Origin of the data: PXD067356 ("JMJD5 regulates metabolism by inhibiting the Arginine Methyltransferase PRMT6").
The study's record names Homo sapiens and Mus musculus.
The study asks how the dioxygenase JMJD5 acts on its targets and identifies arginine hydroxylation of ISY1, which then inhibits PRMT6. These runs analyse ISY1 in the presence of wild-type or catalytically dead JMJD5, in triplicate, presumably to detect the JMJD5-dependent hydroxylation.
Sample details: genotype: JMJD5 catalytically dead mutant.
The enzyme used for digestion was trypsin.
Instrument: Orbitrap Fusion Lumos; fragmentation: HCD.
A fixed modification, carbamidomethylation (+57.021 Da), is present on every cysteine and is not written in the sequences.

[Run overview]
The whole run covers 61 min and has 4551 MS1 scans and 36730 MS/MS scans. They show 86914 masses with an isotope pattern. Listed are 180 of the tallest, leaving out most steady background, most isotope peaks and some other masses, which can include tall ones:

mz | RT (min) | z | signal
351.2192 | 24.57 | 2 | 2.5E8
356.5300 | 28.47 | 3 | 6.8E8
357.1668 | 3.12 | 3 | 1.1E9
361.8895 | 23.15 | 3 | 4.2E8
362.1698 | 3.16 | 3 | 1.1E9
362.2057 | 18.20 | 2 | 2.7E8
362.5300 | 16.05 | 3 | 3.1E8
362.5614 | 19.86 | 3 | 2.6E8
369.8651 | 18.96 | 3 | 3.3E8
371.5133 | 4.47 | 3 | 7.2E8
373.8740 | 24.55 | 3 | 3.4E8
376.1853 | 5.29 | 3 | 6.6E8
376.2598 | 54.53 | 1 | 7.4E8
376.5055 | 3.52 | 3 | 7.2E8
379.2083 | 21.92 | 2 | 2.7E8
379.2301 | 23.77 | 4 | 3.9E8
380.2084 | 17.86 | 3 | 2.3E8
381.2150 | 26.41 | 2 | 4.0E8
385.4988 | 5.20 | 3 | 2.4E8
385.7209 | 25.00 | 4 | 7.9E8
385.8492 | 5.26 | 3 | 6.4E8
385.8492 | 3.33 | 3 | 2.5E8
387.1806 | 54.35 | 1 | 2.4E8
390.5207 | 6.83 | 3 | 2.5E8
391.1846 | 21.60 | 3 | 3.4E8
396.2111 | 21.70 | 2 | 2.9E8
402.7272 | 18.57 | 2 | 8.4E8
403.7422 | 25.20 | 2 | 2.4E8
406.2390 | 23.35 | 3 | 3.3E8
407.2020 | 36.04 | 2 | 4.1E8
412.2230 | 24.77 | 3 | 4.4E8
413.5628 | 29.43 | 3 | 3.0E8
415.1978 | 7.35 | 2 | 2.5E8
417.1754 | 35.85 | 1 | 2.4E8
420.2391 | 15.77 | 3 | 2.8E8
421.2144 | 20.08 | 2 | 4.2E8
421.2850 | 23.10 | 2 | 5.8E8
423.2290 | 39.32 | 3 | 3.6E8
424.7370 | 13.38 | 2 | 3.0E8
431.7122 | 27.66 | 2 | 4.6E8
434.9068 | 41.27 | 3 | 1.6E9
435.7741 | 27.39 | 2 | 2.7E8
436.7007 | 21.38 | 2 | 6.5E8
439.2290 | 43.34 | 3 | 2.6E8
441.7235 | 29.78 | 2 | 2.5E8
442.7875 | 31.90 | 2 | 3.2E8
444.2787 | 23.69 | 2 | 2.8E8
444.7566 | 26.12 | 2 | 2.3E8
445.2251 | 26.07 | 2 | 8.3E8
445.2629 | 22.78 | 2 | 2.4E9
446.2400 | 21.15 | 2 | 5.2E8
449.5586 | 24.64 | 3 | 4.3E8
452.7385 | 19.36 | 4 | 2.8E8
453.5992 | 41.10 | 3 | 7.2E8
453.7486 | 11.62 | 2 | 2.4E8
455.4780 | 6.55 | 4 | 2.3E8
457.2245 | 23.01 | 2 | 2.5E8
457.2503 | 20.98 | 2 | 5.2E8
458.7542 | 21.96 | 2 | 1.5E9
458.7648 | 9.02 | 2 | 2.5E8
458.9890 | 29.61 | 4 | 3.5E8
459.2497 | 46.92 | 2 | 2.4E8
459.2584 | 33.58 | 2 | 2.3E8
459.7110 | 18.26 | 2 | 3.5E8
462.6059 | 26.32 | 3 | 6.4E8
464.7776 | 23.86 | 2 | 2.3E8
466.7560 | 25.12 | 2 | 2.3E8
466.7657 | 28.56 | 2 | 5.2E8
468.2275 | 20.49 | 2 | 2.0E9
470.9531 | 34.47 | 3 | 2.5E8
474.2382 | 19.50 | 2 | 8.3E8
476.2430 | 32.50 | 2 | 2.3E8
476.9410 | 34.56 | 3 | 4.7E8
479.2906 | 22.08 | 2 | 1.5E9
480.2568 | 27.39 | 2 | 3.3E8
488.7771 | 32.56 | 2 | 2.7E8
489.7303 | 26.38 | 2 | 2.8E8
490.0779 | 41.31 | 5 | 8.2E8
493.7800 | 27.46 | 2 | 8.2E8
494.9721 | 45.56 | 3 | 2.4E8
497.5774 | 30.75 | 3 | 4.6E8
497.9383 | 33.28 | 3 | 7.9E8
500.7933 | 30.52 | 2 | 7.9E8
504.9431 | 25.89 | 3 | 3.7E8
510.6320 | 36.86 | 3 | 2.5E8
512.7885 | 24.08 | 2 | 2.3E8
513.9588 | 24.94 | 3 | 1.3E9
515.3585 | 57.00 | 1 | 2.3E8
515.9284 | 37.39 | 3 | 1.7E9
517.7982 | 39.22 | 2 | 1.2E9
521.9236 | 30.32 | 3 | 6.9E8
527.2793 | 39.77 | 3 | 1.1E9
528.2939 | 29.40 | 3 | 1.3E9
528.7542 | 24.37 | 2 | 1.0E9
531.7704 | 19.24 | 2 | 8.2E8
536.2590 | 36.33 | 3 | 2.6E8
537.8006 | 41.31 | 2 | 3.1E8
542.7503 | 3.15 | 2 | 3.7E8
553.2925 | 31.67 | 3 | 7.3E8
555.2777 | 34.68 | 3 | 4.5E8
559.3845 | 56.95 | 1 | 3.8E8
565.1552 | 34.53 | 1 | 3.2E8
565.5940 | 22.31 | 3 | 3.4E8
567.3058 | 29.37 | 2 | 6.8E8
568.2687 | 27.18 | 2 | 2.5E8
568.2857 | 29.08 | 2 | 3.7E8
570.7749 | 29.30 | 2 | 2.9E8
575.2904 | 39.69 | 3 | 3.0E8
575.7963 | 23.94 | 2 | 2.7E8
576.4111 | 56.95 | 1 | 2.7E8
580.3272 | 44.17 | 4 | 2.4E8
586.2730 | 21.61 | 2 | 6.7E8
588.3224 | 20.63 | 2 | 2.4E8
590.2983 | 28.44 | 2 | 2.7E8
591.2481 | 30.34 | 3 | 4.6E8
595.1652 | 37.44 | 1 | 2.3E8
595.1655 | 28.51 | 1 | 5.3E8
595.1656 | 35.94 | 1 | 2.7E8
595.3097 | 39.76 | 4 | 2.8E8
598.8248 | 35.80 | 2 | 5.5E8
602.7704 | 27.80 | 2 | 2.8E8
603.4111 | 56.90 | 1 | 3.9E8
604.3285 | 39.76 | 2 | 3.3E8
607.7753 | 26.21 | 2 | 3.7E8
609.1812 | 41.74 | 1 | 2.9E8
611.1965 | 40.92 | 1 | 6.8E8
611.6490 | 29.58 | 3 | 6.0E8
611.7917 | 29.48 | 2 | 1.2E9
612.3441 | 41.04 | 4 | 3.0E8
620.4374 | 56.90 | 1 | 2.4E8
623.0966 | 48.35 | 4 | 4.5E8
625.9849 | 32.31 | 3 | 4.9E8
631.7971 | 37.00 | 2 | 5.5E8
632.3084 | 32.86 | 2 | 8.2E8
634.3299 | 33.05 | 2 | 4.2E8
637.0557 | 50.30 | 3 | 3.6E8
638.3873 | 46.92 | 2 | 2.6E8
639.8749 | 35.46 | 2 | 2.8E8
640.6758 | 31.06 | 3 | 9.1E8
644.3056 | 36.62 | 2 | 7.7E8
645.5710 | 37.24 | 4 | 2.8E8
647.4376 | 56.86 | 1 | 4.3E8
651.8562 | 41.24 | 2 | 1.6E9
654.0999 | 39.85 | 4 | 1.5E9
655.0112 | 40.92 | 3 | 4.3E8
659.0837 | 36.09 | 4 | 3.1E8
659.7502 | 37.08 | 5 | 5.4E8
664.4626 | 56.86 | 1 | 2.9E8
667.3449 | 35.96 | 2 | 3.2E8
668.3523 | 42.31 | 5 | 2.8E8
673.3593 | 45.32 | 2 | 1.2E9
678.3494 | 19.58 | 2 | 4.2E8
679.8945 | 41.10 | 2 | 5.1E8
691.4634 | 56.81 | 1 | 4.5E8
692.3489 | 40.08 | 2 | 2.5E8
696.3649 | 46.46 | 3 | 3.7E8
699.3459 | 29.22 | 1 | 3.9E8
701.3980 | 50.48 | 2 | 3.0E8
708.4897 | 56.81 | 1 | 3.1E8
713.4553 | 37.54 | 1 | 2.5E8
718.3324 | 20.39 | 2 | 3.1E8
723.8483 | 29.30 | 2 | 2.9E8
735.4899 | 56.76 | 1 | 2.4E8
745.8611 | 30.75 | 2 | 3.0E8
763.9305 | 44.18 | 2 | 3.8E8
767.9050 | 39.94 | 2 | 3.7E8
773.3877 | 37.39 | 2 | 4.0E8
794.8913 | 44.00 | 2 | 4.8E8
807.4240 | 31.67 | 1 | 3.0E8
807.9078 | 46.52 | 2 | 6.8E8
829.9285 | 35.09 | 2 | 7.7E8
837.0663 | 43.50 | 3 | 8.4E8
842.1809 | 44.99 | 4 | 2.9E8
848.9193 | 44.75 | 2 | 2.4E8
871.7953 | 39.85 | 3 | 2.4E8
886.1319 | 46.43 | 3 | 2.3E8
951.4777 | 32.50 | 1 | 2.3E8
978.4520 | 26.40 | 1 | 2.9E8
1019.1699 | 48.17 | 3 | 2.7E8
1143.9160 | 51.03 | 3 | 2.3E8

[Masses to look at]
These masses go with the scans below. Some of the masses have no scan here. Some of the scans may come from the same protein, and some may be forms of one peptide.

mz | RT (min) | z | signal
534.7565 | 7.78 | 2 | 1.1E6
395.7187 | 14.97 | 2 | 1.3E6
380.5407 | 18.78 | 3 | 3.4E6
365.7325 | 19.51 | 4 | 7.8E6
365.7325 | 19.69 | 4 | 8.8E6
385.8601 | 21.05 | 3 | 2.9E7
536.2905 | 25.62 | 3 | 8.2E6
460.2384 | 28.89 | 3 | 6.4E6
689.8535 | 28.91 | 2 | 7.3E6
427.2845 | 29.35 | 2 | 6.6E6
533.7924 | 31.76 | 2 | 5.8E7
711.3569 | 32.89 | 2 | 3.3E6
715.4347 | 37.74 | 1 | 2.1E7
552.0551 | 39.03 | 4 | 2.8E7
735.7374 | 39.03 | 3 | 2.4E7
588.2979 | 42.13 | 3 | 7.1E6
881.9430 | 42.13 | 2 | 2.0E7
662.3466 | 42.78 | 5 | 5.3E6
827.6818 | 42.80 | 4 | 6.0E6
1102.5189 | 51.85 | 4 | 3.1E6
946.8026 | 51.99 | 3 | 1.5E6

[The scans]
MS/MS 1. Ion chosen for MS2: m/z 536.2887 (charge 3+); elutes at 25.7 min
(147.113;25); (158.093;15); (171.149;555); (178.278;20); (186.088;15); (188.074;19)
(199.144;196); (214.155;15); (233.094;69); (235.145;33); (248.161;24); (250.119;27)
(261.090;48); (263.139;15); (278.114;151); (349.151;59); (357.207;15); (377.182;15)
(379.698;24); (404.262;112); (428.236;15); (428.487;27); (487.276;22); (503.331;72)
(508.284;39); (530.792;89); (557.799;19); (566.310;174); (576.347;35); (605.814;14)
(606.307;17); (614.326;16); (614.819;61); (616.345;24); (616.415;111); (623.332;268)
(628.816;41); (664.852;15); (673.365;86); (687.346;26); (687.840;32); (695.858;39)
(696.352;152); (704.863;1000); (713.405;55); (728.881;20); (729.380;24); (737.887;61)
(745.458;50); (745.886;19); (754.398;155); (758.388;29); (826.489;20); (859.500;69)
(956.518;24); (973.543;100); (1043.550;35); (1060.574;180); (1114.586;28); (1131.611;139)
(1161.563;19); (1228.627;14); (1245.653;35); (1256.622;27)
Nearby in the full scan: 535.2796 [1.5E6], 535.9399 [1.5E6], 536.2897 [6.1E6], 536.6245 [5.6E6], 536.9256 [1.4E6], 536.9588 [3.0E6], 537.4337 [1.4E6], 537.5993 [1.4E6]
Suggested sequence: VVYNASNNELVRTK
Conf.: 0.99
Alternatives: nothing close
Protein: Small ribosomal subunit protein eS8 (RPS8, P62241)
Assignments:
147.11  y1
158.09  int NA-CO
171.15  a2
186.09  int NA
199.14  b2
235.15  int VY-CO
248.16  y2
250.12  int YN-CO
263.14  int VY
278.11  int YN
349.15  int YNA
377.18  int VYN
404.26  y3
487.28  y8 2+
503.33  y4
530.79  y9 2+
557.80  y10-NH3 2+
566.31  y10 2+
614.33  y11-H2O 2+
614.82  y11-NH3 2+
616.42  y5
623.33  y11 2+
695.86  y12-H2O 2+
696.35  y12-NH3 2+
704.86  y12 2+
745.46  y6
745.89  y13-NH3 2+
754.40  y13 2+
859.50  y7
956.52  y8-NH3
973.54  y8
1043.55  y9-NH3
1060.57  y9
1114.59  y10-NH3
1131.61  y10
1228.63  y11-NH3
1245.65  y11

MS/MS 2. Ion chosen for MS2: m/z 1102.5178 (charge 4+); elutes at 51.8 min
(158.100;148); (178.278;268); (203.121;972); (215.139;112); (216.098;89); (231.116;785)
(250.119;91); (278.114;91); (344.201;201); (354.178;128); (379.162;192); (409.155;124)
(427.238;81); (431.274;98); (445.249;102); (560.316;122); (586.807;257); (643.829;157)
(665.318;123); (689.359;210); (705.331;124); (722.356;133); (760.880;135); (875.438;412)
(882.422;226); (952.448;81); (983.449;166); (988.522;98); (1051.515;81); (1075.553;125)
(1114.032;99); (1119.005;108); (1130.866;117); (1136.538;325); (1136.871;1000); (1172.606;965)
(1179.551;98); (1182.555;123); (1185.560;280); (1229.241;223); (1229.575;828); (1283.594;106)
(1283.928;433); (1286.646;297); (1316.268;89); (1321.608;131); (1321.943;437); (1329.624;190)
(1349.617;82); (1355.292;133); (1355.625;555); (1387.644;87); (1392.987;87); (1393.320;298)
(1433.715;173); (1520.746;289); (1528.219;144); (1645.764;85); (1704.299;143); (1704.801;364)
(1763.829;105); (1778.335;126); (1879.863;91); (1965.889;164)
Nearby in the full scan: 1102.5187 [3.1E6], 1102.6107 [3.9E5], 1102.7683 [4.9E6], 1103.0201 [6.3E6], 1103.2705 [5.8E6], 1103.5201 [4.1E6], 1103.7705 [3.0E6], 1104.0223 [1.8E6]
Suggested sequence: MVLTNYMFPQQPRTEDVMFISDNESFNPSLWEEQRK
Conf.: 0.99
Alternatives: nothing close
Protein: Erbin (ERBIN, Q96RT1)
Assignments:
203.12  a2
215.14  int LT
216.10  int TN
231.12  b2
250.12  int NY-CO
278.11  int NY
344.20  b3
354.18  int PQQ
379.16  int TNY
409.16  int NYM
427.24  b4-H2O
431.27  y3
445.25  b4
560.32  y4
586.81  y9 2+
643.83  y10 2+
689.36  y5
705.33  b6-NH3
722.36  b6
760.88  y12 2+
875.44  y6
882.42  y14 2+
983.45  y16 2+
988.52  y7
1075.55  y8
1136.54  y28 3+
1136.87  y28 3+ iso1
1172.61  y9
1185.56  y29 3+
1229.24  y30 3+
1229.58  y30 3+ iso1
1283.59  y31 3+
1283.93  y31 3+ iso1
1286.65  y10
1321.61  y32 3+
1321.94  y32 3+ iso1
1355.29  y33 3+
1355.63  y33 3+ iso1
1392.99  y34 3+
1393.32  y34 3+ iso1
1433.72  y11
1520.75  y12
1704.30  y28 2+
1704.80  y28 2+ iso1
1763.83  y14
1965.89  y16

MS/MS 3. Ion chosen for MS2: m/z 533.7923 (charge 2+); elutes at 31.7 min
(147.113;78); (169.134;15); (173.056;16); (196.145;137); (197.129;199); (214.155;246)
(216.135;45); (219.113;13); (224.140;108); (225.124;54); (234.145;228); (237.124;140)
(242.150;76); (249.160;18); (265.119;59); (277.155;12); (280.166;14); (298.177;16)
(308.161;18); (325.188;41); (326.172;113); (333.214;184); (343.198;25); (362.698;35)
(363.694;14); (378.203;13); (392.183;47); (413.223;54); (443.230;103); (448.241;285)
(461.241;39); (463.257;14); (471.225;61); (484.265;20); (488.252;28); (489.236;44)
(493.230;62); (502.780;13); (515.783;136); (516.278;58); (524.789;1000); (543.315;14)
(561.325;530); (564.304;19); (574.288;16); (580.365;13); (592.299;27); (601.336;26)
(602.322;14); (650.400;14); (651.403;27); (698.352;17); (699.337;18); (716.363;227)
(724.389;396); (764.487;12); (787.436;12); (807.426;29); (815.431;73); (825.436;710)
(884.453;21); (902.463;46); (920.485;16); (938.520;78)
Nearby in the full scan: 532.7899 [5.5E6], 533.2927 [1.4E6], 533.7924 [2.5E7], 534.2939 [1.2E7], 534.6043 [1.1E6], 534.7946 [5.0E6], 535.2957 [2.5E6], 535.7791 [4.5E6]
Suggested sequence: QLTYLDVSK
Conf.: 0.99
Alternatives: nothing close
Protein: Erbin (ERBIN, Q96RT1)
Assignments:
147.11  y1
214.16  a2
216.14  y2-H2O
224.14  b2-H2O
225.12  b2-NH3
234.15  y2
237.12  int TY-CO
242.15  b2
249.16  int YL-CO
265.12  int TY
277.16  int YL
325.19  b3-H2O
326.17  b3-NH3
333.21  y3
343.20  b3
362.70  y6 2+
378.20  int LTY
392.18  int YLD
413.22  y7 2+
448.24  y4
488.25  b4-H2O
489.24  b4-NH3
493.23  int TYLD
524.79  parent-H2O 2+
543.32  y5-H2O
561.33  y5
601.34  b5-H2O
602.32  b5-NH3
716.36  b6-H2O
724.39  y6
807.43  y7-H2O
815.43  b7-H2O
825.44  y7
902.46  b8-H2O
938.52  y8

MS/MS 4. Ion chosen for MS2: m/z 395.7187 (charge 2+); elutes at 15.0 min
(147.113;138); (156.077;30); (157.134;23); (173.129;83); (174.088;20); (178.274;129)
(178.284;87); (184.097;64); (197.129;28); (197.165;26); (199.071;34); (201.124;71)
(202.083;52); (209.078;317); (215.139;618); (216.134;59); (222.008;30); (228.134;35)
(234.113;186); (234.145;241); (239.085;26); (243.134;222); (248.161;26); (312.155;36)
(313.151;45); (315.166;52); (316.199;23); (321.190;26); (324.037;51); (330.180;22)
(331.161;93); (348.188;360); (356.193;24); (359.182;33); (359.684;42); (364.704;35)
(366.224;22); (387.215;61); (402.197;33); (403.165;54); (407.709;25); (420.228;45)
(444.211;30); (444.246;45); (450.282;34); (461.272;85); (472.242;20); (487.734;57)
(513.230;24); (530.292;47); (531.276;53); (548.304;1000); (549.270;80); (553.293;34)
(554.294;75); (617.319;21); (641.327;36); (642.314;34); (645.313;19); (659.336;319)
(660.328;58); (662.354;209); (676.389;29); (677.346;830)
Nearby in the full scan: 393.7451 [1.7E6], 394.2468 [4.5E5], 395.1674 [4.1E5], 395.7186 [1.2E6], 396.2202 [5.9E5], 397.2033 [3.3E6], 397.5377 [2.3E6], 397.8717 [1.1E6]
Suggested sequence: IESLNSK
Conf.: 0.98
Alternatives: nothing close
Protein: Tubulin polyglutamylase TTLL5 (TTLL5, Q6EMB2)
Assignments:
147.11  y1
173.13  int SL-CO
174.09  int NS-CO
201.12  int SL
202.08  int NS
215.14  a2
216.13  y2-H2O
228.13  int LN
234.15  y2
243.13  b2
312.16  b3-H2O
315.17  int SLN
330.18  y3-H2O
331.16  y3-NH3
348.19  y3
402.20  int SLNS
444.21  int ESLN
444.25  y4-NH3
461.27  y4
530.29  y5-H2O
531.28  y5-NH3
548.30  y5
659.34  y6-H2O
677.35  y6

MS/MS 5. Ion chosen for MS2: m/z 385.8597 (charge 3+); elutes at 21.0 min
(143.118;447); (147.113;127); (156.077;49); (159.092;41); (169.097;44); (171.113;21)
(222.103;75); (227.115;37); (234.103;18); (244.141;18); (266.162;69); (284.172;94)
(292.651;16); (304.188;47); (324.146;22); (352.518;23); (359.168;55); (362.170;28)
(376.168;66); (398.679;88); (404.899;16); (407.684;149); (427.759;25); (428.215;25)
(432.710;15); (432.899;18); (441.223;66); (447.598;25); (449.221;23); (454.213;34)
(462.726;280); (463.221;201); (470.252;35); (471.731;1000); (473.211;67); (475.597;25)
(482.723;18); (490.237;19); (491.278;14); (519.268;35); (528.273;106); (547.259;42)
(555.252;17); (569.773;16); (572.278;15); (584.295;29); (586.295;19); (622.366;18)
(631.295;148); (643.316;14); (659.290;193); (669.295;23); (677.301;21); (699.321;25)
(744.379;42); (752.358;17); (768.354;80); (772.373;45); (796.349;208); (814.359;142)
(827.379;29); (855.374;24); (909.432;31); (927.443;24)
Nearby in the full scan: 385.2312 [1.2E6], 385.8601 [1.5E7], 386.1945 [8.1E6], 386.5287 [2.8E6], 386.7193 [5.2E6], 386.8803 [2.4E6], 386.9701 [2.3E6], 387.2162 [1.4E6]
Suggested sequence: (carb)-GISRDNWHK
Conf.: 0.85
Alternatives: none of these 0.15
Protein: Small ribosomal subunit protein eS8 (RPS8, P62241)
Assignments:
147.11  y1
159.09  immonium W
227.12  y3-NH3 2+
244.14  int SR
266.16  y2-H2O
284.17  y2
292.65  y4 2+
324.15  int WH
352.52  y8 3+
359.17  int SRD
428.22  y6 2+
462.73  y7-H2O 2+
463.22  y7-NH3 2+
470.25  y3
471.73  y7 2+
473.21  int SRDN
519.27  y8-H2O 2+
528.27  y8 2+
555.25  b5-NH3
572.28  b5
584.30  y4
669.30  b6-NH3
699.32  y5
855.37  b7-NH3

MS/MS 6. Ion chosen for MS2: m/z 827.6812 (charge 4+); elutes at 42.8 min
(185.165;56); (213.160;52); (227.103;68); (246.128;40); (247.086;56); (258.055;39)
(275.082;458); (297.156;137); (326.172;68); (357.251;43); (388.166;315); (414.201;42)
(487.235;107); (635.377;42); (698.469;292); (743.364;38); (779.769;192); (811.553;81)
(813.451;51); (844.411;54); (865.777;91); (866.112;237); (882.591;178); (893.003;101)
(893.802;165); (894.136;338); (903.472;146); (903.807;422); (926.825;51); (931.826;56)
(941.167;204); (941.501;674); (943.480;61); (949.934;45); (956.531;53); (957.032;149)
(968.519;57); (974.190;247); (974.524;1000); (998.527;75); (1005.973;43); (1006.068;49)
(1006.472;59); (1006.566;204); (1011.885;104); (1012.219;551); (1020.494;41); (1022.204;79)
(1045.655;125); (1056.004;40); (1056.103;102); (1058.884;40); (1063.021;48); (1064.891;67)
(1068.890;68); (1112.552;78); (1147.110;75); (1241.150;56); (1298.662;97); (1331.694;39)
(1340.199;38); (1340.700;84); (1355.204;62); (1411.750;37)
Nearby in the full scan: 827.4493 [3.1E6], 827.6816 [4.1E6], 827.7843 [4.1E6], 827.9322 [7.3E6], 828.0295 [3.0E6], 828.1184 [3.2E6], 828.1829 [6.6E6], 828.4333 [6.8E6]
Suggested sequence: NCIVLIDSTPYRQWYESHYALPLGRKK
Conf.: 0.90
Alternatives: nothing close
Protein: Small ribosomal subunit protein eS8 (RPS8, P62241)
Assignments:
247.09  a2
258.06  b2-NH3
275.08  b2
388.17  b3
487.24  b4
635.38  y11 2+
698.47  y6
811.55  y7
865.78  y21 3+
866.11  y21 3+ iso1
882.59  y8
903.47  y22 3+
903.81  y22 3+ iso1
941.17  y23 3+
974.19  y24 3+
1011.89  y25 3+
1045.66  y9

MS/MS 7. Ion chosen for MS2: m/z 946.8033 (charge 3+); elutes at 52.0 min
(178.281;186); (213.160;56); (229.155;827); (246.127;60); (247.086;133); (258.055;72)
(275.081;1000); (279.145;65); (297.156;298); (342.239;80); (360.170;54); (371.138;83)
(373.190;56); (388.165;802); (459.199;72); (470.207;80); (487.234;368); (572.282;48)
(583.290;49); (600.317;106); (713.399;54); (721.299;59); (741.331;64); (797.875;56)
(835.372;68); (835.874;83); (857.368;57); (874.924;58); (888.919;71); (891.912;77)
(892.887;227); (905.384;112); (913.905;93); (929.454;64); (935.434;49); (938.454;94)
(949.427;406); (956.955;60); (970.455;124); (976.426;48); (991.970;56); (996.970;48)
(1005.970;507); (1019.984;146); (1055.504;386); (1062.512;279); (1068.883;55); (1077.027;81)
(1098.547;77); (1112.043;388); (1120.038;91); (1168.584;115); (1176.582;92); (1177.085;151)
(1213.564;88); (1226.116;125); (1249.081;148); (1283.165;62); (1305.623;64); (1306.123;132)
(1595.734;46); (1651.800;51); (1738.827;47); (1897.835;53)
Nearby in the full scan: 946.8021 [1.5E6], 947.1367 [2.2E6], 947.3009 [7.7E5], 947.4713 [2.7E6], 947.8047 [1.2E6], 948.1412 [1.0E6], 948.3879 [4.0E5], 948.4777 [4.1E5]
Against scan 6, the neutral mass is about 469.31 Da lighter. Recurring here: that scan's b2, b3 and b4. Moved by the same mass: that scan's y6 to 229.16 (y2 here), y7 to 342.24 (y3 here).
Suggested sequence: NCIVLIDSTPYRQWYESHYALPL
Conf.: 0.90
Alternatives: nothing close
Protein: Small ribosomal subunit protein eS8 (RPS8, P62241)
Assignments:
213.16  int IV
229.16  y2
247.09  a2
258.06  b2-NH3
275.08  b2
342.24  y3
360.17  a3
371.14  b3-NH3
373.19  int CIV
388.17  b3
459.20  int SHYA
470.21  b4-NH3
487.23  b4
583.29  b5-NH3
600.32  b5
713.40  b6
996.97  y16-H2O 2+
1019.98  b16 2+
1120.04  y18 2+
1176.58  y19 2+
1177.09  y19 2+ iso1
1213.56  b19 2+
1226.12  y20 2+
1249.08  b20 2+
1305.62  b21 2+
1306.12  b21 2+ iso1

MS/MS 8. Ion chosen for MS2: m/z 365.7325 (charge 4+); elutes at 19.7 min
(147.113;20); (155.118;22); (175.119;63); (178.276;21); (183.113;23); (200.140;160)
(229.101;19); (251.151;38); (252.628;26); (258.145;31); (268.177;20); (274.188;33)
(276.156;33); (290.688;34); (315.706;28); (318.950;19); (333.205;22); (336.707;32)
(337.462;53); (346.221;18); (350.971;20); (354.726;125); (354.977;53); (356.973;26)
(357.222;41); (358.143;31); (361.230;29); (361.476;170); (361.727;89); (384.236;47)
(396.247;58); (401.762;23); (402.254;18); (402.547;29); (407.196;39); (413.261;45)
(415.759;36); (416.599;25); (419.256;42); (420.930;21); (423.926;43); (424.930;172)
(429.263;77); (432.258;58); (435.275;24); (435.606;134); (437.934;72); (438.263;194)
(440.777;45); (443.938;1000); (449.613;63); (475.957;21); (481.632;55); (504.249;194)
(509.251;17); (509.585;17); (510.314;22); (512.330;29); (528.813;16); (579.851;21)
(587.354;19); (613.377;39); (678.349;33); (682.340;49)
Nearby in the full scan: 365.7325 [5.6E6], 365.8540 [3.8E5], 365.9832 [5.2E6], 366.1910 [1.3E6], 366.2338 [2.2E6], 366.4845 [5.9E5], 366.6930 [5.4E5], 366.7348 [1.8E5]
Suggested sequence: IGPRRIHTVRVR
Conf.: 0.99
Alternatives: nothing close
Protein: Small ribosomal subunit protein eS8 (RPS8, P62241)
Assignments:
175.12  y1
274.19  y2
290.69  b5 2+
315.71  y5 2+
337.46  y11 4+
346.22  y8 3+
357.22  int TVR
361.23  parent-H2O 4+
361.48  parent-NH3 4+
361.73  parent-NH3 4+ iso1
384.24  y6 2+
396.25  b10 3+
413.26  y3-NH3
415.76  b7 2+
440.78  y7 2+
449.61  y11 3+
510.31  y8-NH3 2+
512.33  y4-NH3
613.38  y5-NH3

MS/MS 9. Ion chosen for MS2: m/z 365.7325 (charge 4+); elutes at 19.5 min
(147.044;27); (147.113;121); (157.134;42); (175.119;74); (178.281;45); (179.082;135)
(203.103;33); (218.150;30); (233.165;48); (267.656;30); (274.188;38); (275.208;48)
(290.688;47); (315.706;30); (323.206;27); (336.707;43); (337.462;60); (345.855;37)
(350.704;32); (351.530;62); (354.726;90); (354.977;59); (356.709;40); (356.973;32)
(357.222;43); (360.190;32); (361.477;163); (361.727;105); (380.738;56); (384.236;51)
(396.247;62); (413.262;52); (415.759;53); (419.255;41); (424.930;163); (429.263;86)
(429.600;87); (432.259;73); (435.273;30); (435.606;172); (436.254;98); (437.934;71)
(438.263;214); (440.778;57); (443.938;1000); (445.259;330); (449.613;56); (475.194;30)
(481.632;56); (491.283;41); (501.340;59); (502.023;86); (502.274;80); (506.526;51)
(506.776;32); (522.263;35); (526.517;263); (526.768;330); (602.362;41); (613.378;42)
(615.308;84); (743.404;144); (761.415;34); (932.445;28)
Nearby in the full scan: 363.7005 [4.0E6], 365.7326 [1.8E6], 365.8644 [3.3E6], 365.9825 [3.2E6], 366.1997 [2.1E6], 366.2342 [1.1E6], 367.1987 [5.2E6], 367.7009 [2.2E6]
The same precursor as scan 8 and at about the same time. Shared peaks include scan 8's b10 3+, y1, y2, y5 2+, y6 2+, y7 2+, y11 3+ and y11 4+.
Suggested sequence: IGPRRIHTVRVR
Conf.: 0.99
Alternatives: nothing close
Protein: Small ribosomal subunit protein eS8 (RPS8, P62241)
Assignments:
175.12  y1
274.19  y2
290.69  b5 2+
315.71  y5 2+
323.21  y10 4+
337.46  y11 4+
361.48  parent-NH3 4+
361.73  parent-NH3 4+ iso1
384.24  y6 2+
396.25  b10 3+
413.26  y3-NH3
415.76  b7 2+
440.78  y7 2+
449.61  y11 3+
613.38  y5-NH3

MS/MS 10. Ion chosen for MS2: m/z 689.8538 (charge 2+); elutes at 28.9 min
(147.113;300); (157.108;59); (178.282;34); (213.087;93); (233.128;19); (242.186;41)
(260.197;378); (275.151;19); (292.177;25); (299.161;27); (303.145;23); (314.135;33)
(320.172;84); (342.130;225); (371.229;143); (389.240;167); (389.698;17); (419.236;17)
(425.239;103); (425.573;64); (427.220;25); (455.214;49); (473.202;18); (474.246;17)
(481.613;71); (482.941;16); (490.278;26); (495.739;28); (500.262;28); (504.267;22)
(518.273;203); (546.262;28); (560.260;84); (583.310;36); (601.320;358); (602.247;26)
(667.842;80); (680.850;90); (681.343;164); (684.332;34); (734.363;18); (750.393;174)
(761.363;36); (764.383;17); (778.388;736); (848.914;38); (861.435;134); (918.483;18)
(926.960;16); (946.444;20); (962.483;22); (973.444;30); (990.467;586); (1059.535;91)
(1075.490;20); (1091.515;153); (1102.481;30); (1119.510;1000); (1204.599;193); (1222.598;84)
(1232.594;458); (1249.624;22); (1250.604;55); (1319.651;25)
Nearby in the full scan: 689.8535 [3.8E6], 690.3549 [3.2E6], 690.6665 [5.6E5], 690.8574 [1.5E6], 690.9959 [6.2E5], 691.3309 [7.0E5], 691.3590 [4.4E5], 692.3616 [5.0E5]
Suggested sequence: RYPTPYPDELK
Conf.: 0.99
Alternatives: nothing close
Protein: Erbin (ERBIN, Q96RT1)
Assignments:
147.11  y1
213.09  int PD
242.19  y2-H2O
260.20  y2
292.18  a2
299.16  b5-H2O 2+
303.15  b2-NH3
320.17  b2
342.13  int PDE
371.23  y3-H2O
389.24  y3
389.70  b6 2+
455.21  int PDEL
473.20  int PYPD
490.28  a4
495.74  b8 2+
500.26  b4-H2O
504.27  y4
518.27  b4
560.26  b9 2+
583.31  y5-H2O
601.32  y5
602.25  int PYPDE
680.85  parent-H2O 2+
681.34  parent-NH3 2+
750.39  a6
761.36  b6-NH3
764.38  y6
778.39  b6
861.44  y7
962.48  y8
973.44  b8-NH3
990.47  b8
1059.54  y9
1091.52  a9
1102.48  b9-NH3
1119.51  b9
1204.60  y10-H2O
1222.60  y10
1232.59  b10

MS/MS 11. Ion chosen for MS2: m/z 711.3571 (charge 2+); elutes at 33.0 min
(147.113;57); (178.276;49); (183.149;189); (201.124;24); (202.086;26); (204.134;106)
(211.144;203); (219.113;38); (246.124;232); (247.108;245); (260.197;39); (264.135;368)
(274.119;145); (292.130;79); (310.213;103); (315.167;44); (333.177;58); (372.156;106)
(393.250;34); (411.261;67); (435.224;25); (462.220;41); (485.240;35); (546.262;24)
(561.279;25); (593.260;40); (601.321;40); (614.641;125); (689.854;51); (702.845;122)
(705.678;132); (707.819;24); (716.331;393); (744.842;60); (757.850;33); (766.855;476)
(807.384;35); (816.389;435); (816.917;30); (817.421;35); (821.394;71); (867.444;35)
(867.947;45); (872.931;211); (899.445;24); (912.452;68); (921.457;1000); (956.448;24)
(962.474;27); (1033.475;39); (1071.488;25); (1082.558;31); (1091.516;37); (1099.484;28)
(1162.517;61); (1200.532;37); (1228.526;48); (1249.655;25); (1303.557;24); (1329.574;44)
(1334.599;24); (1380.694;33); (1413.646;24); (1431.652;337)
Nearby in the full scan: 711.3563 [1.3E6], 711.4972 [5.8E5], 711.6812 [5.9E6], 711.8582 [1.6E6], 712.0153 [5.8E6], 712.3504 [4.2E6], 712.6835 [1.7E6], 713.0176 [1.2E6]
Suggested sequence: no confident match

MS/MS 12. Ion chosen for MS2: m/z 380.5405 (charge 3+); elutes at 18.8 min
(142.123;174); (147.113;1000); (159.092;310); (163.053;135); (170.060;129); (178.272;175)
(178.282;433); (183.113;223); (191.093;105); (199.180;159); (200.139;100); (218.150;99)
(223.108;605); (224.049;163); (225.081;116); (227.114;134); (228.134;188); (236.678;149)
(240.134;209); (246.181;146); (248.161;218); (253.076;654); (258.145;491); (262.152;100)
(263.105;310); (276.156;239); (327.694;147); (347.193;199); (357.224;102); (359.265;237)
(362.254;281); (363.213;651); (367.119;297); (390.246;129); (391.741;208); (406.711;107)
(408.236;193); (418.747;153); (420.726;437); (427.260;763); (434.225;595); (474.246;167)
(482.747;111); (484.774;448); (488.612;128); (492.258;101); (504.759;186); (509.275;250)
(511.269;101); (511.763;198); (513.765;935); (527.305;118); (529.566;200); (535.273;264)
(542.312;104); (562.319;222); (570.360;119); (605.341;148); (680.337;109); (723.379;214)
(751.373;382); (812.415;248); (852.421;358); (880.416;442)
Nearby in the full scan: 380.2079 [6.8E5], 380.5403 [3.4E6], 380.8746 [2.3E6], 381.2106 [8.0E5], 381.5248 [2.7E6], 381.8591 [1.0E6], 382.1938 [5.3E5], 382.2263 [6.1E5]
Suggested sequence: LSRFTTSAEK
Conf.: 0.99
Alternatives: nothing close
Protein: Tubulin polyglutamylase TTLL5 (TTLL5, Q6EMB2)
Assignments:
147.11  y1
183.11  b2-H2O
258.15  y2-H2O
276.16  y2
347.19  y3
357.22  b3
434.23  y4
492.26  int SRFT
504.76  y9-H2O 2+
513.77  y9 2+
535.27  y5
605.34  b5

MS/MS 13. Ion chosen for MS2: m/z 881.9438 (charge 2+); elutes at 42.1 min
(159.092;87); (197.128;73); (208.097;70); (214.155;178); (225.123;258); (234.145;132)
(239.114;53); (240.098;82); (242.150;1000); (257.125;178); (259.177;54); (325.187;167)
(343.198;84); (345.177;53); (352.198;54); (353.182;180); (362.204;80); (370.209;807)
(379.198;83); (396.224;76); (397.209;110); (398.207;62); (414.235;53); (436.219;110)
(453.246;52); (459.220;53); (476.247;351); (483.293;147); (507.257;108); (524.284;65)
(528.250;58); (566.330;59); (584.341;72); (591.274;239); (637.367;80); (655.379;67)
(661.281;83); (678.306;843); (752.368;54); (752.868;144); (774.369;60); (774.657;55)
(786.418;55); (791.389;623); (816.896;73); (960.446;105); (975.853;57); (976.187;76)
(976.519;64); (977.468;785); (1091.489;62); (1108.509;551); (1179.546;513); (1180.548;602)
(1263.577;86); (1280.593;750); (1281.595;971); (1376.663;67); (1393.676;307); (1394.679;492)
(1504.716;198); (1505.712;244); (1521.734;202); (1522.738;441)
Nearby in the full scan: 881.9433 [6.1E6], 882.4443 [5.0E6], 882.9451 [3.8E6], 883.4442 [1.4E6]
Suggested sequence: LQQLTAMWLSDNQSK
Conf.: 0.99
Alternatives: nothing close
Protein: Erbin (ERBIN, Q96RT1)
Assignments:
159.09  immonium W
214.16  a2
225.12  b2-NH3
234.15  y2
242.15  b2
257.13  int QQ
325.19  int QLT-H2O
343.20  int QLT
345.18  y3-NH3
352.20  b3-H2O
353.18  b3-NH3
362.20  y3
370.21  b3
414.24  int QLTA
459.22  y4-NH3
476.25  y4
483.29  b4
566.33  b5-H2O
584.34  b5
591.27  y5
637.37  b6-H2O
655.38  b6
661.28  y6-NH3
678.31  y6
752.37  y13-H2O 2+
774.37  y7-NH3
786.42  b7
791.39  y7
816.90  y14-NH3 2+
960.45  y8-NH3
977.47  y8
1091.49  y9-NH3
1108.51  y9
1179.55  y10
1180.55  y10 iso1
1263.58  y11-NH3
1280.59  y11
1281.60  y11 iso1
1376.66  y12-NH3
1393.68  y12
1394.68  y12 iso1
1504.72  y13-NH3
1505.71  y13-NH3 iso1
1521.73  y13

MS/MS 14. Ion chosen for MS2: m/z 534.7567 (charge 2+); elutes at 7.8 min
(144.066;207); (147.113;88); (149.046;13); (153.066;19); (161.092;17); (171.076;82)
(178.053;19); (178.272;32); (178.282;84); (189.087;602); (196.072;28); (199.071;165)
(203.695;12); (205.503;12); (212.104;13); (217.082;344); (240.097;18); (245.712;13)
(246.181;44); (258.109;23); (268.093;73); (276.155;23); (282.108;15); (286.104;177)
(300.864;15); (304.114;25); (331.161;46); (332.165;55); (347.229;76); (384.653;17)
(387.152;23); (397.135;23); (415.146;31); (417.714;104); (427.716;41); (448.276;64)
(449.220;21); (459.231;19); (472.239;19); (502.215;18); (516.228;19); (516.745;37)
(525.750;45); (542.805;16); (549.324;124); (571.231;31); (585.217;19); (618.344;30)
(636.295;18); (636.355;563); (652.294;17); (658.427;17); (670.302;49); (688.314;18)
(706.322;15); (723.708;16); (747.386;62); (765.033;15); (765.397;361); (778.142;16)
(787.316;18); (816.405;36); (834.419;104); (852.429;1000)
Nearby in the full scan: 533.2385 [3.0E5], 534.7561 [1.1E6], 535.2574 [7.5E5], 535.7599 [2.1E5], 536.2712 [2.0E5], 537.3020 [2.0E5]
Suggested sequence: DTSESTTTVK
Conf.: 0.99
Alternatives: nothing close
Protein: a variant or close relative of Erbin (ERBIN, Q96RT1)
Assignments:
147.11  y1
189.09  a2
199.07  b2-H2O
217.08  b2
246.18  y2
286.10  b3-H2O
304.11  b3
347.23  y3
415.15  b4-H2O
417.71  y8-H2O 2+
448.28  y4
525.75  parent-H2O 2+
549.32  y5
618.34  y6-H2O
636.36  y6
747.39  y7-H2O
765.40  y7
834.42  y8-H2O
852.43  y8

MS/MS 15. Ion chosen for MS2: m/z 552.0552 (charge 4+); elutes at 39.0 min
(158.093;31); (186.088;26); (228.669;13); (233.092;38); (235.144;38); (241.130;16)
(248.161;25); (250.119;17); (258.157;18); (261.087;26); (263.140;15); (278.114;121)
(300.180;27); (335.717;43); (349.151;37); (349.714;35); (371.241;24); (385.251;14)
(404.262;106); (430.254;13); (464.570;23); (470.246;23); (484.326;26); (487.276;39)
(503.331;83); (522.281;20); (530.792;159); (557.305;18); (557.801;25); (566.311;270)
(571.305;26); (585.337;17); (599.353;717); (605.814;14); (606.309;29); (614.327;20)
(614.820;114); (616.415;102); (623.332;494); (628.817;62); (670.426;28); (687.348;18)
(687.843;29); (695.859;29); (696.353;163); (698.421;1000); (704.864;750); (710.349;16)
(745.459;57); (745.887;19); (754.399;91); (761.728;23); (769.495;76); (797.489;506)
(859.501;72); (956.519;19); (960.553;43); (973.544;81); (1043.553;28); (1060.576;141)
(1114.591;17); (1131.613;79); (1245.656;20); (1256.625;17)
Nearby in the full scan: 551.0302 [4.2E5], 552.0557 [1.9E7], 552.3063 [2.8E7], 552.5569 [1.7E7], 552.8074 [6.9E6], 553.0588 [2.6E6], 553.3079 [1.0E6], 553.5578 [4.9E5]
Relative to scan 1, this peptide measures about 598.35 Da heavier. Shared peaks include that scan's y9, y9 2+, y10, y10 2+, y11, y11 2+, y12 2+ and y13 2+. Shifted by that mass: scan 1's b2 to 797.49 (b7 here).
Suggested sequence: TRIIDVVYNASNNELVRTK
Conf.: 0.99
Alternatives: nothing close
Protein: Small ribosomal subunit protein eS8 (RPS8, P62241)
Assignments:
158.09  int NA-CO
186.09  int NA
235.14  int VY-CO
241.13  b2-NH3
248.16  y2
250.12  int YN-CO
258.16  b2
263.14  int VY
278.11  int YN
300.18  b5 2+
349.15  int YNA
349.71  b6 2+
371.24  b3
404.26  y3
430.25  y7 2+
470.25  y12 3+
484.33  b4
487.28  y8 2+
503.33  y4
522.28  y9-NH3 2+
530.79  y9 2+
557.31  y10-H2O 2+
557.80  y10-NH3 2+
566.31  y10 2+
599.35  b5
614.33  y11-H2O 2+
614.82  y11-NH3 2+
616.42  y5
623.33  y11 2+
670.43  a6
695.86  y12-H2O 2+
696.35  y12-NH3 2+
698.42  b6
704.86  y12 2+
745.46  y6
745.89  y13-NH3 2+
754.40  y13 2+
769.50  a7
797.49  b7
859.50  y7
956.52  y8-NH3
960.55  b8
973.54  y8
1043.55  y9-NH3
1060.58  y9
1114.59  y10-NH3
1131.61  y10
1245.66  y11

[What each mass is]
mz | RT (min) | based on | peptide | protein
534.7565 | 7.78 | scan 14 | DTSESTTTVK | a variant or close relative of ERBIN
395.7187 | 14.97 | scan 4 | IESLNSK | TTLL5
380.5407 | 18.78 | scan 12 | LSRFTTSAEK | TTLL5
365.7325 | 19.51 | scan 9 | IGPRRIHTVRVR | RPS8
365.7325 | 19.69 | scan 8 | IGPRRIHTVRVR | RPS8
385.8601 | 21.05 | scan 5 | (carb)-GISRDNWHK | RPS8
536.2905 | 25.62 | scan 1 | VVYNASNNELVRTK | RPS8
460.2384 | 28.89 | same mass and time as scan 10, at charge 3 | RYPTPYPDELK | ERBIN
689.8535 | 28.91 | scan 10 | RYPTPYPDELK | ERBIN
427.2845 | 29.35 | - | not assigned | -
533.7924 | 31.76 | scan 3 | QLTYLDVSK | ERBIN
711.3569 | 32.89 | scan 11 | not assigned | -
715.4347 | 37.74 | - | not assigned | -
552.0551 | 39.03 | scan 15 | TRIIDVVYNASNNELVRTK | RPS8
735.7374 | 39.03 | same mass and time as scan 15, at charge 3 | TRIIDVVYNASNNELVRTK | RPS8
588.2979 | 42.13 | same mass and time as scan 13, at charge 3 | LQQLTAMWLSDNQSK | ERBIN
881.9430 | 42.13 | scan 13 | LQQLTAMWLSDNQSK | ERBIN
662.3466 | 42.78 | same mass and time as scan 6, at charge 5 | NCIVLIDSTPYRQWYESHYALPLGRKK | RPS8
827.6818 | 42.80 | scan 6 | NCIVLIDSTPYRQWYESHYALPLGRKK | RPS8
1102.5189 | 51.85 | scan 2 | MVLTNYMFPQQPRTEDVMFISDNESFNPSLWEEQRK | ERBIN
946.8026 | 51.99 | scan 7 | NCIVLIDSTPYRQWYESHYALPL | RPS8

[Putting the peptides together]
- Scans 1, 5, 6, 7, 8, 9 and 15: 6 peptides of Small ribosomal subunit protein eS8 (RPS8, P62241). These scans cover residues 2-10, 38-49, 76-94 and 99-125 of its 208 residues.
- Scans 2, 3, 10, 13 and 14: 5 peptides of Erbin (ERBIN, Q96RT1) or of its close relatives.
- Scans 4 and 12: 2 peptides of Tubulin polyglutamylase TTLL5 (TTLL5, Q6EMB2). These scans cover residues 528-534 and 866-875 of its 1281 residues.